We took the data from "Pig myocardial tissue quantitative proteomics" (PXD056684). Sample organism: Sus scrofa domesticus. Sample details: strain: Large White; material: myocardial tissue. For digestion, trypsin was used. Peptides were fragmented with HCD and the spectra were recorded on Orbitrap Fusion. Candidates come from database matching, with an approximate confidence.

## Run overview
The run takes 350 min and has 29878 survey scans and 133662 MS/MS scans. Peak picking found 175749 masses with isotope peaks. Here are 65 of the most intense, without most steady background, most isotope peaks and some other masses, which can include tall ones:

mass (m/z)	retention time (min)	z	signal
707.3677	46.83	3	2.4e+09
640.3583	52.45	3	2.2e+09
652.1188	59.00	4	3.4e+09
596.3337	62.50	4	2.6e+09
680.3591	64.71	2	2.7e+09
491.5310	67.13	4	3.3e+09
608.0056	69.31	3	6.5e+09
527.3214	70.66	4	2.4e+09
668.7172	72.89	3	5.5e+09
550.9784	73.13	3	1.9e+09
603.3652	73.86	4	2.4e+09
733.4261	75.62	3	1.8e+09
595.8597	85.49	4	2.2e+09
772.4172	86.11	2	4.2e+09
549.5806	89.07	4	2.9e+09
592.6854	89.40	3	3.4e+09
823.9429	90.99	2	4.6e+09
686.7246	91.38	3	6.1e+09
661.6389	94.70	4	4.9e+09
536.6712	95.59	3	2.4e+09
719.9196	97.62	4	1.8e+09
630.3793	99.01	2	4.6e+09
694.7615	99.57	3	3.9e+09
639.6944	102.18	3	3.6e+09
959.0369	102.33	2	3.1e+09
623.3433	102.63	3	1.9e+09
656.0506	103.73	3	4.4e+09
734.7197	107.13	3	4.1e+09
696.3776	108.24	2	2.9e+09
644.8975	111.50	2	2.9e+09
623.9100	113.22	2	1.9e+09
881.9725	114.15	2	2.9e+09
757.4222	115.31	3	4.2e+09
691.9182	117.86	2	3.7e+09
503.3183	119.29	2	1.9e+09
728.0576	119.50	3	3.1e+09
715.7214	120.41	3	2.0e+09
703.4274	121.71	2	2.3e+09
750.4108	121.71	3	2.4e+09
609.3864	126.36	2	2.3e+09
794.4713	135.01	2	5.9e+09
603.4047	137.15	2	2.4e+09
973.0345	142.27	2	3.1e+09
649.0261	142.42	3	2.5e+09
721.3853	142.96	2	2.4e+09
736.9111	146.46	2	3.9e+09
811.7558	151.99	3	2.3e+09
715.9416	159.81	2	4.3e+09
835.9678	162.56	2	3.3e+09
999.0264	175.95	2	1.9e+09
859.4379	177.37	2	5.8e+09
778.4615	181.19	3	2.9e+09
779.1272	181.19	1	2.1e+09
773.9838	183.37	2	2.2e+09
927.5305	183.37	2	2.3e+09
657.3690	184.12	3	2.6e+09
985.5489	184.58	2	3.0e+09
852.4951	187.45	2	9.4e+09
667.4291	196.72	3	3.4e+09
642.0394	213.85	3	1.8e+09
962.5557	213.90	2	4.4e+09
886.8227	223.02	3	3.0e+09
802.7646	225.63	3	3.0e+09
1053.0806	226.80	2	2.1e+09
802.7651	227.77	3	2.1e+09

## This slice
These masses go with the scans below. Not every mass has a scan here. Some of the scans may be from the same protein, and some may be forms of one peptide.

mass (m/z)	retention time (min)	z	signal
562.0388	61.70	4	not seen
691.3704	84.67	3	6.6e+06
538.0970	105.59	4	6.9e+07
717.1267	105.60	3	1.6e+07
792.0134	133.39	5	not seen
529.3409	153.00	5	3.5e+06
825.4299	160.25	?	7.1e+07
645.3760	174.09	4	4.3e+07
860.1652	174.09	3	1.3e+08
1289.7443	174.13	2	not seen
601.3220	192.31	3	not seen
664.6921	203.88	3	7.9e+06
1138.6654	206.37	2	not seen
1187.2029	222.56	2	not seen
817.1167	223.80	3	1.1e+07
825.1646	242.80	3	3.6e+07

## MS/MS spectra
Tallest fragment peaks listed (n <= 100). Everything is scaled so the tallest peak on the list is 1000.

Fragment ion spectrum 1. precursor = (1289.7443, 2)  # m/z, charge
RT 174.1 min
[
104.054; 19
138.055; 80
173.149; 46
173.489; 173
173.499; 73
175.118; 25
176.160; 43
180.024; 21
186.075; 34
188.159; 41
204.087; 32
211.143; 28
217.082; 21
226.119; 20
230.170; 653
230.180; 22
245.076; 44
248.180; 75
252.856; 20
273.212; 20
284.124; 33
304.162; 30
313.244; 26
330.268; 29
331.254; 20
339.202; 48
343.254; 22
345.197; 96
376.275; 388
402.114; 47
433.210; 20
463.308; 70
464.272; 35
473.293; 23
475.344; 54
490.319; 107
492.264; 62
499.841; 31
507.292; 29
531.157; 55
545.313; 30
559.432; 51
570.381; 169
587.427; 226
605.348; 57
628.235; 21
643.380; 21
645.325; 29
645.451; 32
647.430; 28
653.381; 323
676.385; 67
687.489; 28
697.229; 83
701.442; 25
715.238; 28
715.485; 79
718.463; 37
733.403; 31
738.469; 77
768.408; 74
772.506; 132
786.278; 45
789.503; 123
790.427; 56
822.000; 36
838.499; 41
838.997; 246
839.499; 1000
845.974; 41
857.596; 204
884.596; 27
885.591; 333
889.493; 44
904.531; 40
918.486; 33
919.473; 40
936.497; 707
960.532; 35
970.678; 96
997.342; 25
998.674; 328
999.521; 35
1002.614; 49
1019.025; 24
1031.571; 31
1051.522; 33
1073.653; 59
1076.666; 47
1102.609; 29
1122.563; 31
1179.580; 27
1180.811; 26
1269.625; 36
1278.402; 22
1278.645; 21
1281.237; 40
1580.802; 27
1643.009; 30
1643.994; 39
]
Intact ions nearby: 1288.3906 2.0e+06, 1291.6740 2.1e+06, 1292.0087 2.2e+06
Fragment matches: 376.28: y1, 490.32: y2, 653.38: y3, 768.41: y4, 936.50: y6, 1051.52: y7, 1122.56: y8, 1269.63: y9, 1580.80: y12, 587.43: b1, 715.49: b2, 772.51: b3, 885.59: b4, 998.67: b5, 822.00: b11²⁺, 473.29: y2-NH3, 918.49: y6-H2O, 919.47: y6-NH3, 559.43: a1, 687.49: a2, 857.60: a4, 970.68: a5, 1281.24: p-NH3²⁺, 284.12: internal ADP, 645.33: internal PLTFAD, 230.17: intact tag
Top candidate: [TMT6plex]-K[TMT6plex]QGLLPLTFADPADYNK[TMT6plex]
Confidence in the match: secure, 99%

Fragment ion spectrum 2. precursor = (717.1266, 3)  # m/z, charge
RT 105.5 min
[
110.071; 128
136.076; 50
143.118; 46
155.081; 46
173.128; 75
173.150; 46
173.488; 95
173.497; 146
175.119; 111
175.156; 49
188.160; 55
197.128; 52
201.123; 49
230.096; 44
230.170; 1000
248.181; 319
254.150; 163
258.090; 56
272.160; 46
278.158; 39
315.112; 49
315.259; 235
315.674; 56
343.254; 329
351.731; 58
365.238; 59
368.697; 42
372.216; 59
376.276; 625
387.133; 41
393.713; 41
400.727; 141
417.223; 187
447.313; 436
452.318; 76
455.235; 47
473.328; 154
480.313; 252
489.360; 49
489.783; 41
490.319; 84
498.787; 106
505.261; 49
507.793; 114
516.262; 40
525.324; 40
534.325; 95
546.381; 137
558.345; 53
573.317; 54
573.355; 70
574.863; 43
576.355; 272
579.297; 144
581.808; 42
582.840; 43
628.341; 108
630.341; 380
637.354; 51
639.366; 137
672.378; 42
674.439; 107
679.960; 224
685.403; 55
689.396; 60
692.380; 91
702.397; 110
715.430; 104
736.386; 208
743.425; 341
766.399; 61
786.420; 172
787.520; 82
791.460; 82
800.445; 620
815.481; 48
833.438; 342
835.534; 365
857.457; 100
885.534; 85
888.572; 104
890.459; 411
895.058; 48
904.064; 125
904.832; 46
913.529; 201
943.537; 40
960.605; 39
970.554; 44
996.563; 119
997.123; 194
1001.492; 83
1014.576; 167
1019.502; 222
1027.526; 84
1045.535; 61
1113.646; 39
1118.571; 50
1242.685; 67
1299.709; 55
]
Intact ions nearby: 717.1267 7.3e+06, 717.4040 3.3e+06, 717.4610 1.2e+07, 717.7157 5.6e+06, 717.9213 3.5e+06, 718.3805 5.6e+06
Fragment matches: 376.28: y1, 489.36: y2, 546.38: y3, 674.44: y4, 787.52: y5, 888.57: y6, 679.96: y8²⁺, 835.53: y11²⁺, 904.06: y12²⁺, 343.25: b1, 480.31: b2, 791.46: b5, 574.86: b6²⁺, 895.06: y12-H2O²⁺, 315.26: a1, 452.32: a2, 110.07: imm. H, 230.17: intact tag
Top candidate: [TMT6plex]-IHPVDK[TMT6plex]LTIQGLK[TMT6plex]
Confidence in the match: secure, 99%
Probably co-isolated: [TMT6plex]-LEEAGGATSVQIEM[Oxidation]NK[TMT6plex] (3+, m/z 717.72): 490.32: y2, 637.35: y3, 672.38: b4, 766.40: y4, 786.42: b6, 857.46: b7, 1045.54: b9

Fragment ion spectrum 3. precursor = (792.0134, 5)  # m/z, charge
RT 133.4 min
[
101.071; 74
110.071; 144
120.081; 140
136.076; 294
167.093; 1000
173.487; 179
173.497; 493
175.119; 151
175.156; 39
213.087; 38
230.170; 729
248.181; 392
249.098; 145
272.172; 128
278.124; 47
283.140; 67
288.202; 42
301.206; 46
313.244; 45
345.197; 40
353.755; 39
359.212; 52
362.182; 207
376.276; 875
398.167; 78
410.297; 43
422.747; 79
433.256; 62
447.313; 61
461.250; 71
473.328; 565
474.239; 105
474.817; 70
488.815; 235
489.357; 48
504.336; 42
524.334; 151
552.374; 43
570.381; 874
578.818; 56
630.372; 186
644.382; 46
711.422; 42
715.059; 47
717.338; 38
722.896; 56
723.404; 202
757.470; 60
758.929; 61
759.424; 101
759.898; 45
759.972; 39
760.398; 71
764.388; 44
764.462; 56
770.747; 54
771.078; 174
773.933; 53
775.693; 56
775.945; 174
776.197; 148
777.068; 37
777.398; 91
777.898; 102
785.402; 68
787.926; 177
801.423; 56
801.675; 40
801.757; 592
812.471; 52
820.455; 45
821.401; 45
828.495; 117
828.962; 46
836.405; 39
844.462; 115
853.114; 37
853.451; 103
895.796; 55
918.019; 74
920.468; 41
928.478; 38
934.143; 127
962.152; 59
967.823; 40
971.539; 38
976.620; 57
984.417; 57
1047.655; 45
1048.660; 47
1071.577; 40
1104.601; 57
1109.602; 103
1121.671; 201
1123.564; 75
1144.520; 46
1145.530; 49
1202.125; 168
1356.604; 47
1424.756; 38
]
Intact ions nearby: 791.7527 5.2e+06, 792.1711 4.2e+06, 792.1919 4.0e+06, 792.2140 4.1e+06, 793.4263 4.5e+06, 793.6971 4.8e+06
Fragment matches: 376.28: y1, 473.33: y2, 570.38: y3, 764.46: y4, 578.82: y7²⁺, 777.40: y11²⁺, 976.62: b4, 488.82: b4²⁺, 1047.66: b5, 524.33: b5²⁺, 630.37: b7²⁺, 723.40: b9²⁺, 787.93: b10²⁺, 844.46: b11²⁺, 1202.13: b17²⁺, 801.76: b17³⁺, 853.11: b19³⁺, 895.80: b20³⁺, 934.14: b21³⁺, 967.82: b22³⁺, 552.37: y3-H2O, 213.09: internal PD, 283.14: internal PGQ, 398.17: internal DPGQ, 101.07: imm. Q, 110.07: imm. H, 120.08: imm. F, 136.08: imm. Y, 230.17: intact tag, 777.90: y11²⁺ isotope, 853.45: b19³⁺ isotope, 1048.66: b5 isotope
Top candidate: [TMT6plex]-FK[TMT6plex]LEAPDADELPRAEFDPGQDTYQH[Carbamidomethyl]PPK[TMT6plex]
Confidence in the match: probable, 90%

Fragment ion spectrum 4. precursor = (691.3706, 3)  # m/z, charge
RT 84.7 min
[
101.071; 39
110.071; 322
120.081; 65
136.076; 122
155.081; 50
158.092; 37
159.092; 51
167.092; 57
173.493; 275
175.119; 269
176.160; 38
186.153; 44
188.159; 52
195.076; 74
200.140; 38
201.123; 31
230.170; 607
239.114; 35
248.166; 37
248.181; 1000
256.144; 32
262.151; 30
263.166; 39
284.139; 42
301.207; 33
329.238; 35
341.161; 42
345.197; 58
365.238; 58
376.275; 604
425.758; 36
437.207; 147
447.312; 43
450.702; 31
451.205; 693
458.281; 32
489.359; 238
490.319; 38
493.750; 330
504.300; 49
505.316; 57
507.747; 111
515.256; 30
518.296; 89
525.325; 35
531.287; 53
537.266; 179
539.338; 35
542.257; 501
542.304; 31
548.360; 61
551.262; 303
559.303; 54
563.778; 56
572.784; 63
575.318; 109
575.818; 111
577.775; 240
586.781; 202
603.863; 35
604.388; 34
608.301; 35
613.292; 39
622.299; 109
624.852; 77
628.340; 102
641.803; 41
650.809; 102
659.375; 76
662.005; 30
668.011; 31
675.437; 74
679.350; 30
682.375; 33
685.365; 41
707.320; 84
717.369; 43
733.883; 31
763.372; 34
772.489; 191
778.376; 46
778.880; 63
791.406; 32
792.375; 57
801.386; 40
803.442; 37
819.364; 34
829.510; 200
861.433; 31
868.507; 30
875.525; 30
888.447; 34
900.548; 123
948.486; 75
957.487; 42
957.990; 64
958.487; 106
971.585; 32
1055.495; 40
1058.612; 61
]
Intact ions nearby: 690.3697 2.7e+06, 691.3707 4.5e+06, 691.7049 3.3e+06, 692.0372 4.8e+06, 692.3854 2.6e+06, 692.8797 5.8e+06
Fragment matches: 376.28: y1, 489.36: y2, 675.44: y3, 772.49: y4, 829.51: y5, 900.55: y6, 971.59: y7, 1058.61: y8, 707.32: b4, 451.21: b5²⁺, 507.75: b6²⁺, 551.26: b7²⁺, 586.78: b8²⁺, 622.30: b9²⁺, 650.81: b10²⁺, 792.38: b12²⁺, 542.26: b7-H2O²⁺, 577.78: b8-H2O²⁺, 613.29: b9-H2O²⁺, 641.80: b10-H2O²⁺, 685.37: p-H2O³⁺, 155.08: internal GP, 201.12: internal IS, 256.14: internal PW-CO, 284.14: internal PW, 341.16: internal GPW, 110.07: imm. H, 159.09: imm. W, 230.17: intact tag
Top candidate: [TMT6plex]-C[Carbamidomethyl]TTDH[Carbamidomethyl]ISAAGPWLK[TMT6plex]
Confidence in the match: favoured, 75%

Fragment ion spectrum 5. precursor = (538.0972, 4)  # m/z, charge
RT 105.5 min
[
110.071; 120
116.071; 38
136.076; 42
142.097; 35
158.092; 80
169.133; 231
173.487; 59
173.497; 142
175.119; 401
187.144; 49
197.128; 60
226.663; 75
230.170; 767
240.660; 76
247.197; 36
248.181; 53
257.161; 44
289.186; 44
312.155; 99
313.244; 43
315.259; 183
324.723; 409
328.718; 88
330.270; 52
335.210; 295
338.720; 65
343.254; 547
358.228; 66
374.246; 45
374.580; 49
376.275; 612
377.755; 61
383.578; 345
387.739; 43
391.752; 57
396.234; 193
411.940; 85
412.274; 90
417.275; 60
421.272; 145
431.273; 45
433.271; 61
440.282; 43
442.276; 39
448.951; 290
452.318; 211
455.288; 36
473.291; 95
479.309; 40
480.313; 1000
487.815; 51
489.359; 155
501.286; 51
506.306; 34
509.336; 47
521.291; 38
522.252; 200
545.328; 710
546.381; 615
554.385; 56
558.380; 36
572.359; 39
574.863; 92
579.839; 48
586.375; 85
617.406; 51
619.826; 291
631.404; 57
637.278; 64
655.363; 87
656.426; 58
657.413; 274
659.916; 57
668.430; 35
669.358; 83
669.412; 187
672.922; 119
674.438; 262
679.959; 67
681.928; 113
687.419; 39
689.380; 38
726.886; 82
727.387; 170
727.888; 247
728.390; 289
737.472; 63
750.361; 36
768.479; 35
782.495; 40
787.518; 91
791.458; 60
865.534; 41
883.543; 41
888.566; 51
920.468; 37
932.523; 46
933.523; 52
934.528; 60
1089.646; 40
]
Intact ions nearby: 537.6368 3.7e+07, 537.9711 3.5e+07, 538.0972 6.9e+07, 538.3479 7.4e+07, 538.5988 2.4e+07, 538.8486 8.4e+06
The same neutral mass as scan 2, in a different charge state and at about the same time. The peaks in common include scan 2's b6²⁺, y1, y2, y3, y4, y5, y6 and y8²⁺.
Fragment matches: 376.28: y1, 489.36: y2, 546.38: y3, 674.44: y4, 787.52: y5, 888.57: y6, 679.96: y8²⁺, 737.47: y9²⁺, 343.25: b1, 480.31: b2, 240.66: b2²⁺, 289.19: b3²⁺, 338.72: b4²⁺, 791.46: b5, 396.23: b5²⁺, 574.86: b6²⁺, 383.58: b6³⁺, 631.40: b7²⁺, 421.27: b7³⁺, 681.93: b8²⁺, 656.43: y4-H2O, 657.41: y4-NH3, 672.92: b8-H2O²⁺, 315.26: a1, 452.32: a2, 169.13: internal PV-CO, 197.13: internal PV, 312.16: internal PVD, 473.29: internal DK[TMT6plex], 572.36: internal VDK[TMT6plex], 586.38: internal DK[TMT6plex]L, 669.41: internal PVDK[TMT6plex], 687.42: internal DK[TMT6plex]LT, 782.50: internal PVDK[TMT6plex]L, 883.54: internal PVDK[TMT6plex]LT, 110.07: imm. H, 230.17: intact tag
Top candidate: [TMT6plex]-IHPVDK[TMT6plex]LTIQGLK[TMT6plex]
Confidence in the match: secure, 99%

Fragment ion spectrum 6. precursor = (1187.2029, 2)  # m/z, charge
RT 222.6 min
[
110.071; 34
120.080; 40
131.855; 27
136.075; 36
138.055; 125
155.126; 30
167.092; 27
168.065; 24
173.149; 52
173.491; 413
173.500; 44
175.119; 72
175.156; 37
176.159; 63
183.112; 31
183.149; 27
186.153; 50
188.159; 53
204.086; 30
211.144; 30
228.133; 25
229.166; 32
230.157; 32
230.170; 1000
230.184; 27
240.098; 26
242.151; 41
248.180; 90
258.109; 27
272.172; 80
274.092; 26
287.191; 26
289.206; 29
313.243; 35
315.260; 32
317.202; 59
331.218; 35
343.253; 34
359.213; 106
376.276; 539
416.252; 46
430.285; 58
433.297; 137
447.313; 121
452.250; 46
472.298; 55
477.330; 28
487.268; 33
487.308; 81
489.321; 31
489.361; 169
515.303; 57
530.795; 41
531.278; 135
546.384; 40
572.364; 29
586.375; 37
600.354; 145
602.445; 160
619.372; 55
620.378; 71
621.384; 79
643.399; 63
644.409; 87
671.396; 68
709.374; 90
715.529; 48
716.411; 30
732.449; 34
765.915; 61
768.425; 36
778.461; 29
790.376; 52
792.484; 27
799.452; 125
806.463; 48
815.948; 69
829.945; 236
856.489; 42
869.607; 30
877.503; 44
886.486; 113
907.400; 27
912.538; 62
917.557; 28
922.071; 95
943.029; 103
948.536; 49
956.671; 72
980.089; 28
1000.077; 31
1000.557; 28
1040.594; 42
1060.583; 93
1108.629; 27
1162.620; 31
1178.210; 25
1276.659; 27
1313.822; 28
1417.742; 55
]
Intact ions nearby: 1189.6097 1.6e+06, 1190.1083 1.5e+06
Fragment matches: 376.28: y1, 489.36: y2, 602.45: y3, 715.53: y4, 956.67: y6, 1313.82: y9, 922.07: y12²⁺, 416.25: b1, 531.28: b2, 1060.58: b5, 1417.74: b8, 709.37: b8²⁺, 765.92: b9²⁺, 829.95: b10²⁺, 886.49: b11²⁺, 943.03: b12²⁺, 1178.21: p-H2O²⁺, 586.38: internal K[TMT6plex]DL, 643.40: internal GK[TMT6plex]DL, 230.17: intact tag
Top candidate: [TMT6plex]-WDGK[TMT6plex]DLEDLQILIK[TMT6plex]
Confidence in the match: secure, 99%

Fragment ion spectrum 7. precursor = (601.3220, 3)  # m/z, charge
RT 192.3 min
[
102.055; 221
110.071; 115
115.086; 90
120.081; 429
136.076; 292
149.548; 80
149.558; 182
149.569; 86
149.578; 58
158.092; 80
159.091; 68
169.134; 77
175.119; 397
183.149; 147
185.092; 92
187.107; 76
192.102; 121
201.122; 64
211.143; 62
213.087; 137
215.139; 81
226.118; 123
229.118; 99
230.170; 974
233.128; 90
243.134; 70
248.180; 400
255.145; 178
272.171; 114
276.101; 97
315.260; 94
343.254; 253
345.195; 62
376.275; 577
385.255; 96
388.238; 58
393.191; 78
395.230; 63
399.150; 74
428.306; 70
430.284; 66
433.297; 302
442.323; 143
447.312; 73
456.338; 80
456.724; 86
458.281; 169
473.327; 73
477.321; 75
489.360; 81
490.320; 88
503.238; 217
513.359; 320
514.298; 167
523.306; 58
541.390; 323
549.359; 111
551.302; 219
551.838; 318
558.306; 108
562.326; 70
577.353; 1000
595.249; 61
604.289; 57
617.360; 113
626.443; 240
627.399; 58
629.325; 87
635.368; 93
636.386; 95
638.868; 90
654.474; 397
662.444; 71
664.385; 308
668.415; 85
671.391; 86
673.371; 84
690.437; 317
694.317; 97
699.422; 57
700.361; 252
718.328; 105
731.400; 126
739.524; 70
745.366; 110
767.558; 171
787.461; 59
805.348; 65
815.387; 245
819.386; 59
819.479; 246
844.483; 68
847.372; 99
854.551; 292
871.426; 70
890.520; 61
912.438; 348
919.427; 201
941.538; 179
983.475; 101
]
Fragment matches: 175.12: y1, 272.17: y2, 385.26: y3, 514.30: y4, 629.33: y5, 700.36: y6, 815.39: y7, 912.44: y8, 456.72: y8²⁺, 983.48: y9, 577.35: b2, 690.44: b3, 819.48: b4, 890.52: b5, 158.09: y1-NH3, 255.15: y2-NH3, 549.36: a2, 662.44: a3, 399.15: internal PDAD, 102.06: imm. E, 120.08: imm. F, 230.17: intact tag
Top candidate: [TMT6plex]-FK[Lactyl]LEAPDADELPR
Confidence in the match: favoured, 75%

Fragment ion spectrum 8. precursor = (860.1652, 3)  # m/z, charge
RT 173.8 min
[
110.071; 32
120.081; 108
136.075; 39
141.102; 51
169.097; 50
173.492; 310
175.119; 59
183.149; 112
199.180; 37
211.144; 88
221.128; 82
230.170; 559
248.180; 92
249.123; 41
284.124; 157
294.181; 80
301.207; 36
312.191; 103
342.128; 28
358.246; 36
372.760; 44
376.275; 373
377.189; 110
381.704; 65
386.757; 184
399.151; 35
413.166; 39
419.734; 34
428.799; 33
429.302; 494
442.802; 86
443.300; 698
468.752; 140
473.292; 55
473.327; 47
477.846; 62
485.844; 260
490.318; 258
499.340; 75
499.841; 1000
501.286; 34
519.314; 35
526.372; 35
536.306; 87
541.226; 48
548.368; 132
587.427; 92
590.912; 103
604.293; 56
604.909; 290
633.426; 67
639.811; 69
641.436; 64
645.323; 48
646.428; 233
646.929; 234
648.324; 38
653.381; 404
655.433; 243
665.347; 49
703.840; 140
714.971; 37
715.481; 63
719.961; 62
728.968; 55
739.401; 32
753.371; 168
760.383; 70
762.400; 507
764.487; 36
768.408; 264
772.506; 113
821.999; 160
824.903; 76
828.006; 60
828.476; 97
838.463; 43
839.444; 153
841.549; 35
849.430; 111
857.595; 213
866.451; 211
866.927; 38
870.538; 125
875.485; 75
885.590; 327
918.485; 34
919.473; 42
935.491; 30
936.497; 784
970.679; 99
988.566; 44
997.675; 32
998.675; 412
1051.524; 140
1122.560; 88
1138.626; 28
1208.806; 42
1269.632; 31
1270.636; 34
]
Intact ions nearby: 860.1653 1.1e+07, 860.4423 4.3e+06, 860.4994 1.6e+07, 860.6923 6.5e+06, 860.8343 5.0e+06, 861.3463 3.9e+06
The same neutral mass as scan 1, at another charge and at about the same time. Shared peaks include scan 1's y1, y2, y3, y4, y6, y7, y8 and y9.
Fragment matches: 376.28: y1, 490.32: y2, 653.38: y3, 768.41: y4, 839.44: y5, 936.50: y6, 468.75: y6²⁺, 1051.52: y7, 1122.56: y8, 1269.63: y9, 587.43: b1, 715.48: b2, 358.25: b2²⁺, 772.51: b3, 386.76: b3²⁺, 885.59: b4, 443.30: b4²⁺, 998.68: b5, 499.84: b5²⁺, 548.37: b6²⁺, 1208.81: b7, 604.91: b7²⁺, 655.43: b8²⁺, 728.97: b9²⁺, 764.49: b10²⁺, 822.00: b11²⁺, 473.29: y2-NH3, 918.49: y6-H2O, 919.47: y6-NH3, 646.43: b8-H2O²⁺, 719.96: b9-H2O²⁺, 857.60: a4, 970.68: a5, 141.10: internal PA-CO, 169.10: internal PA, 183.15: internal LP-CO, 211.14: internal LP, 221.13: internal TF-CO, 249.12: internal TF, 284.12: internal ADP, 294.18: internal PLT-H2O, 312.19: internal PLT, 399.15: internal DPAD, 645.32: internal PLTFAD, 120.08: imm. F, 136.08: imm. Y, 230.17: intact tag, 646.93: b8-H2O²⁺ isotope, 1270.64: y9 isotope
Top candidate: [TMT6plex]-K[TMT6plex]QGLLPLTFADPADYNK[TMT6plex]
Confidence in the match: secure, 99%
Probably co-isolated: [TMT6plex]-DGVHDIPEDAQLETAENSSVIIIPEC[Carbamidomethyl]K[TMT6plex] (4+, m/z 860.19): 501.29: b3, 536.31: y2, 665.35: y3, 753.37: b5, 762.40: y4, 866.45: b6, 875.49: y5, 988.57: y6

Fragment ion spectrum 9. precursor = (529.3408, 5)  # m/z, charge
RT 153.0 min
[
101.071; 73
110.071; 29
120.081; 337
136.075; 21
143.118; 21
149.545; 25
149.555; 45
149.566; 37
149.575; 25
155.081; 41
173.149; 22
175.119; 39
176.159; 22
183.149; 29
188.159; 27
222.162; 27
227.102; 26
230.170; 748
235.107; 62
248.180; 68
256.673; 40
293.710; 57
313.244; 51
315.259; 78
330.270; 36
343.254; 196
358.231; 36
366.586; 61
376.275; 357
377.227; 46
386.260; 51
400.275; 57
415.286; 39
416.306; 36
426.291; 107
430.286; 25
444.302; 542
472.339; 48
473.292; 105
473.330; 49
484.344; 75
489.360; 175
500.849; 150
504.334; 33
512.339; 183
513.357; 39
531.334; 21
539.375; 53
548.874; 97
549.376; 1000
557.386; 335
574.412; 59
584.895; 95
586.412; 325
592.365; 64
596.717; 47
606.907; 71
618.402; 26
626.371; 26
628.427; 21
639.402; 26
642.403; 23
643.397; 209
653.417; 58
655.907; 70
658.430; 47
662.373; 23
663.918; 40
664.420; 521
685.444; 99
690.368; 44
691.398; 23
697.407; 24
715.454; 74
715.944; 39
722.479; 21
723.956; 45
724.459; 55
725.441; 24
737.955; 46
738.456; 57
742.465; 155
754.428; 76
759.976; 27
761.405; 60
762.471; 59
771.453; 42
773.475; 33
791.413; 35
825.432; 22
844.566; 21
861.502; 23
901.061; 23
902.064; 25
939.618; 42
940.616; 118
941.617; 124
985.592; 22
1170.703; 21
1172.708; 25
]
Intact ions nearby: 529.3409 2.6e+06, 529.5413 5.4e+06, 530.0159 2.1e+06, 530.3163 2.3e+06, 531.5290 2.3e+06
Fragment matches: 376.28: y1, 489.36: y2, 586.41: y3, 293.71: y3²⁺, 472.34: y4²⁺, 500.85: y5²⁺, 549.38: y6²⁺, 366.59: y6³⁺, 584.90: y7²⁺, 658.43: y8²⁺, 715.94: y9²⁺, 596.72: y10³⁺, 653.42: y12³⁺, 343.25: b1, 444.30: b2, 557.39: b3, 685.44: b4, 742.47: b5, 606.91: b7²⁺, 664.42: b8²⁺, 737.96: b9²⁺, 773.48: b10²⁺, 426.29: b2-H2O, 539.38: b3-H2O, 724.46: b5-H2O, 725.44: b5-NH3, 655.91: b8-NH3²⁺, 315.26: a1, 416.31: a2, 155.08: internal PG, 415.29: internal GK[TMT6plex], 473.29: internal K[TMT6plex]D, 512.34: internal PGK[TMT6plex], 643.40: internal GLK[TMT6plex]D, 691.40: internal K[TMT6plex]DFA, 722.48: internal PGK[TMT6plex]PL, 101.07: imm. Q, 120.08: imm. F, 230.17: intact tag, 738.46: b9²⁺ isotope
Top candidate: [TMT6plex]-LTIQGLK[TMT6plex]DFAPGK[TMT6plex]PLK[TMT6plex]
Confidence in the match: secure, 99%
Probably co-isolated: [TMT6plex]-M[Oxidation]IAEAIPELK[TMT6plex] (3+, m/z 530.32): 618.40: y3, 690.37: b4, 715.45: y4, 761.41: b5

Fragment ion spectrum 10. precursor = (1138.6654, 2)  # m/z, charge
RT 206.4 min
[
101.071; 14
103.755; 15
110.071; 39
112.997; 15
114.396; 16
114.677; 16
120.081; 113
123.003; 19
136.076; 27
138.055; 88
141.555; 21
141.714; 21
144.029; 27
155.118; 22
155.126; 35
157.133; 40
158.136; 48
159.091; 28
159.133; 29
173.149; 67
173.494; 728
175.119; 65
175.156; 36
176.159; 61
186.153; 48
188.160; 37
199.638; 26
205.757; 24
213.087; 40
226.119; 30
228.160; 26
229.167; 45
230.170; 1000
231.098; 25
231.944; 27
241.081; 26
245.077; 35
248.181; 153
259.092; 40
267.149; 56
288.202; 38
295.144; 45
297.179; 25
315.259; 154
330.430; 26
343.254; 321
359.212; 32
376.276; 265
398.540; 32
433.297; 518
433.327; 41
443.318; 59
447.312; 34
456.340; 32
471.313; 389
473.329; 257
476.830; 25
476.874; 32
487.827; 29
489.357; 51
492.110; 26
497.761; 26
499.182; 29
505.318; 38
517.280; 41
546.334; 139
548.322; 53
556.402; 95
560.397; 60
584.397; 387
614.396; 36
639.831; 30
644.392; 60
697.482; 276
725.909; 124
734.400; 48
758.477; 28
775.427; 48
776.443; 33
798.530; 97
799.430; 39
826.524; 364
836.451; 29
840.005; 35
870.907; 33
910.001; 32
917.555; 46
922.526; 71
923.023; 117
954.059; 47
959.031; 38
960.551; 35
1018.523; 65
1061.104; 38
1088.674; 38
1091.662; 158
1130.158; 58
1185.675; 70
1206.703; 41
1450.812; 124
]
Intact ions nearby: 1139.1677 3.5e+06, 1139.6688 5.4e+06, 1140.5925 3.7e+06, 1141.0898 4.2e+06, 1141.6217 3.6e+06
Fragment matches: 376.28: y1, 433.30: y2, 548.32: y3, 734.40: y4, 1091.66: y5, 1450.81: y8, 725.91: y8²⁺, 343.25: b1, 471.31: b2, 584.40: b3, 697.48: b4, 826.52: b5, 1185.68: b8, 922.53: b11²⁺, 959.03: y12-NH3²⁺, 315.26: a1, 443.32: a2, 556.40: a3, 798.53: a5, 1130.16: p-NH3²⁺, 1018.52: internal PFDK[TMT6plex]WD, 101.07: imm. Q, 120.08: imm. F, 159.09: imm. W, 230.17: intact tag, 923.02: b11²⁺ isotope
Top candidate: [TMT6plex]-LQLLEPFDK[TMT6plex]WDGK[TMT6plex]
Confidence in the match: secure, 99%

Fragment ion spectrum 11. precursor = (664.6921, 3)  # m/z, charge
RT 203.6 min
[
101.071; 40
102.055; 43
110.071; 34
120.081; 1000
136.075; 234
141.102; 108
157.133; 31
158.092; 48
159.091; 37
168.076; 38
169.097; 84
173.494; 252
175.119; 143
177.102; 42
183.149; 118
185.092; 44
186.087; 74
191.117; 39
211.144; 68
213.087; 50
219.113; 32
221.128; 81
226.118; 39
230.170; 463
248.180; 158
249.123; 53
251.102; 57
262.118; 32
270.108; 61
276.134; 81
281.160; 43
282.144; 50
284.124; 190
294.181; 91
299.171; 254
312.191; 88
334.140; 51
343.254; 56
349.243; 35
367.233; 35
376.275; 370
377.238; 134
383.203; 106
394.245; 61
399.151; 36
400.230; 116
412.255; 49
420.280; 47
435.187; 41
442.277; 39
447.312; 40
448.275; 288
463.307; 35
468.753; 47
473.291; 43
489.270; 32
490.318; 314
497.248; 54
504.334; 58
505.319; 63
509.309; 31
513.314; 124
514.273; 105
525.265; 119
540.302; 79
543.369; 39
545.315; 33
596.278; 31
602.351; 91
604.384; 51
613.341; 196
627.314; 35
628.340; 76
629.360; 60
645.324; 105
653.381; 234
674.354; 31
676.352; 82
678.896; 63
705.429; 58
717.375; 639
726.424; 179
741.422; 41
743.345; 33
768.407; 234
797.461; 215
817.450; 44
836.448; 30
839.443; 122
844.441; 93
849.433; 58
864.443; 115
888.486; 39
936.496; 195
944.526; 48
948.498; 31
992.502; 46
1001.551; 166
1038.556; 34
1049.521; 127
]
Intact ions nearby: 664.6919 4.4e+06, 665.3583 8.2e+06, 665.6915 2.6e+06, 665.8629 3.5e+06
Compared with scan 8, the neutral mass is about 586.42 Da lighter. Shared peaks include that scan's y1, y2, y3, y4, y5, y6 and y6²⁺. Moved by the same mass: that scan's b3 to 186.09 (b2 here), b4 to 299.17 (b3 here), b5 to 412.26 (b4 here).
Fragment matches: 376.28: y1, 490.32: y2, 653.38: y3, 768.41: y4, 839.44: y5, 936.50: y6, 468.75: y6²⁺, 186.09: b2, 299.17: b3, 412.26: b4, 509.31: b5, 473.29: y2-NH3, 168.08: b2-H2O, 281.16: b3-H2O, 282.14: b3-NH3, 394.25: b4-H2O, 604.38: b6-H2O, 705.43: b7-H2O, 1038.56: b10-H2O, 101.07: a1, 158.09: a2, 284.12: internal ADP, 294.18: internal PLT-H2O, 312.19: internal PLT, 334.14: internal FAD, 399.15: internal DPAD, 435.19: internal TFAD, 645.32: internal PLTFAD, 120.08: imm. F, 136.08: imm. Y, 230.17: intact tag
Top candidate: QGLLPLTFADPADYNK[TMT6plex]
Confidence in the match: secure, 99%

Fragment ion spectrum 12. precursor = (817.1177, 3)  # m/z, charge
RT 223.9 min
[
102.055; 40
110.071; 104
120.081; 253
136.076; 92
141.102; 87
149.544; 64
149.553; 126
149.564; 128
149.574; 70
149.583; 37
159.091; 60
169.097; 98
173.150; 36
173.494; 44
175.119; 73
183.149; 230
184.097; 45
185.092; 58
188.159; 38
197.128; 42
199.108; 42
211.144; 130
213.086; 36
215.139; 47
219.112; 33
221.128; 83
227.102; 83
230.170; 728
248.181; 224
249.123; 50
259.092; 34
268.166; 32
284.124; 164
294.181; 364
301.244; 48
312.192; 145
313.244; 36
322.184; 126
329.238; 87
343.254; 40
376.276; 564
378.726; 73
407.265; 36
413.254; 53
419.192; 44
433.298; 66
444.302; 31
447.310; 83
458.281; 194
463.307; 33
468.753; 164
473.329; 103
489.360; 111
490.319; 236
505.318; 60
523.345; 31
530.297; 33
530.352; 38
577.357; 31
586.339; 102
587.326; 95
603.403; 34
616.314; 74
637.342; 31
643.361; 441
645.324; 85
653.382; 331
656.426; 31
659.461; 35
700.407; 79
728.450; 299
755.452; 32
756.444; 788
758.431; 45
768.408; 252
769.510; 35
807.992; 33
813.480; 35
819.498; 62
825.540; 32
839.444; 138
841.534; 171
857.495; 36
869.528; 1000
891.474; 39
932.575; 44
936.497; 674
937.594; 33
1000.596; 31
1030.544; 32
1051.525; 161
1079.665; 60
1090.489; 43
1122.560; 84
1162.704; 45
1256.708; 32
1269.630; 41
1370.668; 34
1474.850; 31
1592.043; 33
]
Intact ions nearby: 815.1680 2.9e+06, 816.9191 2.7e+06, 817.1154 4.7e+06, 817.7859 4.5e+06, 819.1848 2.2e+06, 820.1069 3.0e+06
Compared with scan 8, this peptide measures about 129.14 Da lighter. The peaks in common include that scan's y3, y4, y5, y6, y6²⁺, y7, y8 and y9. Moved by the same mass, divided by the ion's charge: that scan's b1 to 458.28, b2 to 586.34, b3 to 643.36, b3²⁺ to 322.18, b4 to 756.44.
Fragment matches: 376.28: y1, 490.32: y2, 653.38: y3, 768.41: y4, 839.44: y5, 936.50: y6, 468.75: y6²⁺, 1051.53: y7, 1122.56: y8, 1269.63: y9, 1370.67: y10, 458.28: b1, 586.34: b2, 643.36: b3, 322.18: b3²⁺, 756.44: b4, 378.73: b4²⁺, 869.53: b5, 1079.67: b7, 1162.70: b8-H2O, 728.45: a4, 841.53: a5, 141.10: internal PA-CO, 169.10: internal PA, 183.15: internal LP-CO, 185.09: internal DP-CO, 197.13: internal LT-H2O, 211.14: internal LP, 213.09: internal DP, 215.14: internal LT, 219.11: internal FA, 221.13: internal TF-CO, 249.12: internal TF, 284.12: internal ADP, 294.18: internal PLT-H2O, 312.19: internal PLT, 530.30: internal PLTFA, 645.32: internal PLTFAD, 120.08: imm. F, 136.08: imm. Y, 230.17: intact tag
Top candidate: [TMT6plex]-K[Succinyl]QGLLPLTFADPADYNK[TMT6plex]
Confidence in the match: probable, 90%

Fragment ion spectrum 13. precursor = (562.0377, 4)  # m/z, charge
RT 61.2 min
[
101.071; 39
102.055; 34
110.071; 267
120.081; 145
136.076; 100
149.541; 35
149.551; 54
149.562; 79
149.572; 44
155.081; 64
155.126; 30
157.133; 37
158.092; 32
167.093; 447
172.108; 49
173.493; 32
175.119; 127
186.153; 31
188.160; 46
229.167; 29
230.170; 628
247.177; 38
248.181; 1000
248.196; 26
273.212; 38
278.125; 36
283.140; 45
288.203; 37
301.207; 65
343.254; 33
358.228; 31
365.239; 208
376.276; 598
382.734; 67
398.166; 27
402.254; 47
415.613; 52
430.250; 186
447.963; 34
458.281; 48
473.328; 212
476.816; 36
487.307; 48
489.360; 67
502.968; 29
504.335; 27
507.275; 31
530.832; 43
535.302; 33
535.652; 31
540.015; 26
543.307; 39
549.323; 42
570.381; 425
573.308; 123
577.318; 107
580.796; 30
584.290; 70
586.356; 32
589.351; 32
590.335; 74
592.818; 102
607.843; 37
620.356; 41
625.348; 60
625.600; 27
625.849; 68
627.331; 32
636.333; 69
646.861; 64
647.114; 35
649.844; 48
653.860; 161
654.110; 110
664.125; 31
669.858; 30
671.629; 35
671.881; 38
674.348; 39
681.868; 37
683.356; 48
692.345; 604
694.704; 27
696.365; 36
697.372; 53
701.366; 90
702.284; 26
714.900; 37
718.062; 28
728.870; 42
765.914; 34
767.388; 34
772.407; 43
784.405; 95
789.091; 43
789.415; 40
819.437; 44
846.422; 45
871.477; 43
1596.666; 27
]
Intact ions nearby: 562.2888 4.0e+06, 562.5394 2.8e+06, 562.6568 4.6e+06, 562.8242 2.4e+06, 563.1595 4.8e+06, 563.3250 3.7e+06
Relative to scan 3, this peptide measures about 1710.91 Da lighter. Recurring here: that scan's y1, y2 and y3.
Fragment matches: 376.28: y1, 473.33: y2, 570.38: y3, 382.73: y4²⁺, 636.33: y8²⁺, 728.87: y10²⁺, 301.21: b1, 430.25: b2, 577.32: b3, 692.35: b4, 846.42: b6, 627.33: y8-H2O²⁺, 273.21: a1, 402.25: a2, 549.32: a3, 283.14: internal PGQ, 398.17: internal DPGQ, 101.07: imm. Q, 102.06: imm. E, 110.07: imm. H, 120.08: imm. F, 136.08: imm. Y, 230.17: intact tag
Top candidate: [TMT6plex]-AEFDPGQDTYQH[Carbamidomethyl]PPK[TMT6plex]
Confidence in the match: favoured, 75%

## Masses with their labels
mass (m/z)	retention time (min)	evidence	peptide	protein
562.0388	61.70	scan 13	[TMT6plex]-AEFDPGQDTYQH[Carbamidomethyl]PPK[TMT6plex] (uncertain)	ACO2, if the peptide is right
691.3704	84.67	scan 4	[TMT6plex]-C[Carbamidomethyl]TTDH[Carbamidomethyl]ISAAGPWLK[TMT6plex] (uncertain)	ACO2, if the peptide is right
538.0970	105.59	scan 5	[TMT6plex]-IHPVDK[TMT6plex]LTIQGLK[TMT6plex]	ACO2
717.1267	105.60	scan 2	[TMT6plex]-IHPVDK[TMT6plex]LTIQGLK[TMT6plex]	ACO2
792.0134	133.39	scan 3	[TMT6plex]-FK[TMT6plex]LEAPDADELPRAEFDPGQDTYQH[Carbamidomethyl]PPK[TMT6plex]	ACO2
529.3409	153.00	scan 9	[TMT6plex]-LTIQGLK[TMT6plex]DFAPGK[TMT6plex]PLK[TMT6plex]	ACO2
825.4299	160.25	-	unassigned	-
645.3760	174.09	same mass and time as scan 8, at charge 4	[TMT6plex]-K[TMT6plex]QGLLPLTFADPADYNK[TMT6plex]	ACO2
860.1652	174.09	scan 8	[TMT6plex]-K[TMT6plex]QGLLPLTFADPADYNK[TMT6plex]	ACO2
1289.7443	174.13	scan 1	[TMT6plex]-K[TMT6plex]QGLLPLTFADPADYNK[TMT6plex]	ACO2
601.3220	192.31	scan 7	[TMT6plex]-FK[Lactyl]LEAPDADELPR (uncertain)	ACO2, if the peptide is right
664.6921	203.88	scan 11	QGLLPLTFADPADYNK[TMT6plex]	ACO2
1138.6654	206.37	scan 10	[TMT6plex]-LQLLEPFDK[TMT6plex]WDGK[TMT6plex]	ACO2
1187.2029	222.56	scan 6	[TMT6plex]-WDGK[TMT6plex]DLEDLQILIK[TMT6plex]	ACO2
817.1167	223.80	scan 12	[TMT6plex]-K[Succinyl]QGLLPLTFADPADYNK[TMT6plex]	ACO2
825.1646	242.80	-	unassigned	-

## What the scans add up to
- Scans 1, 2, 3, 5, 6, 8, 9, 10, 11 and 12: 7 peptides of Aconitate hydratase, mitochondrial (ACO2, P16276). These scans cover residues 522-549, 565-587 and 701-739 of its 781 residues. Scans 4, 7 and 13 may belong here too.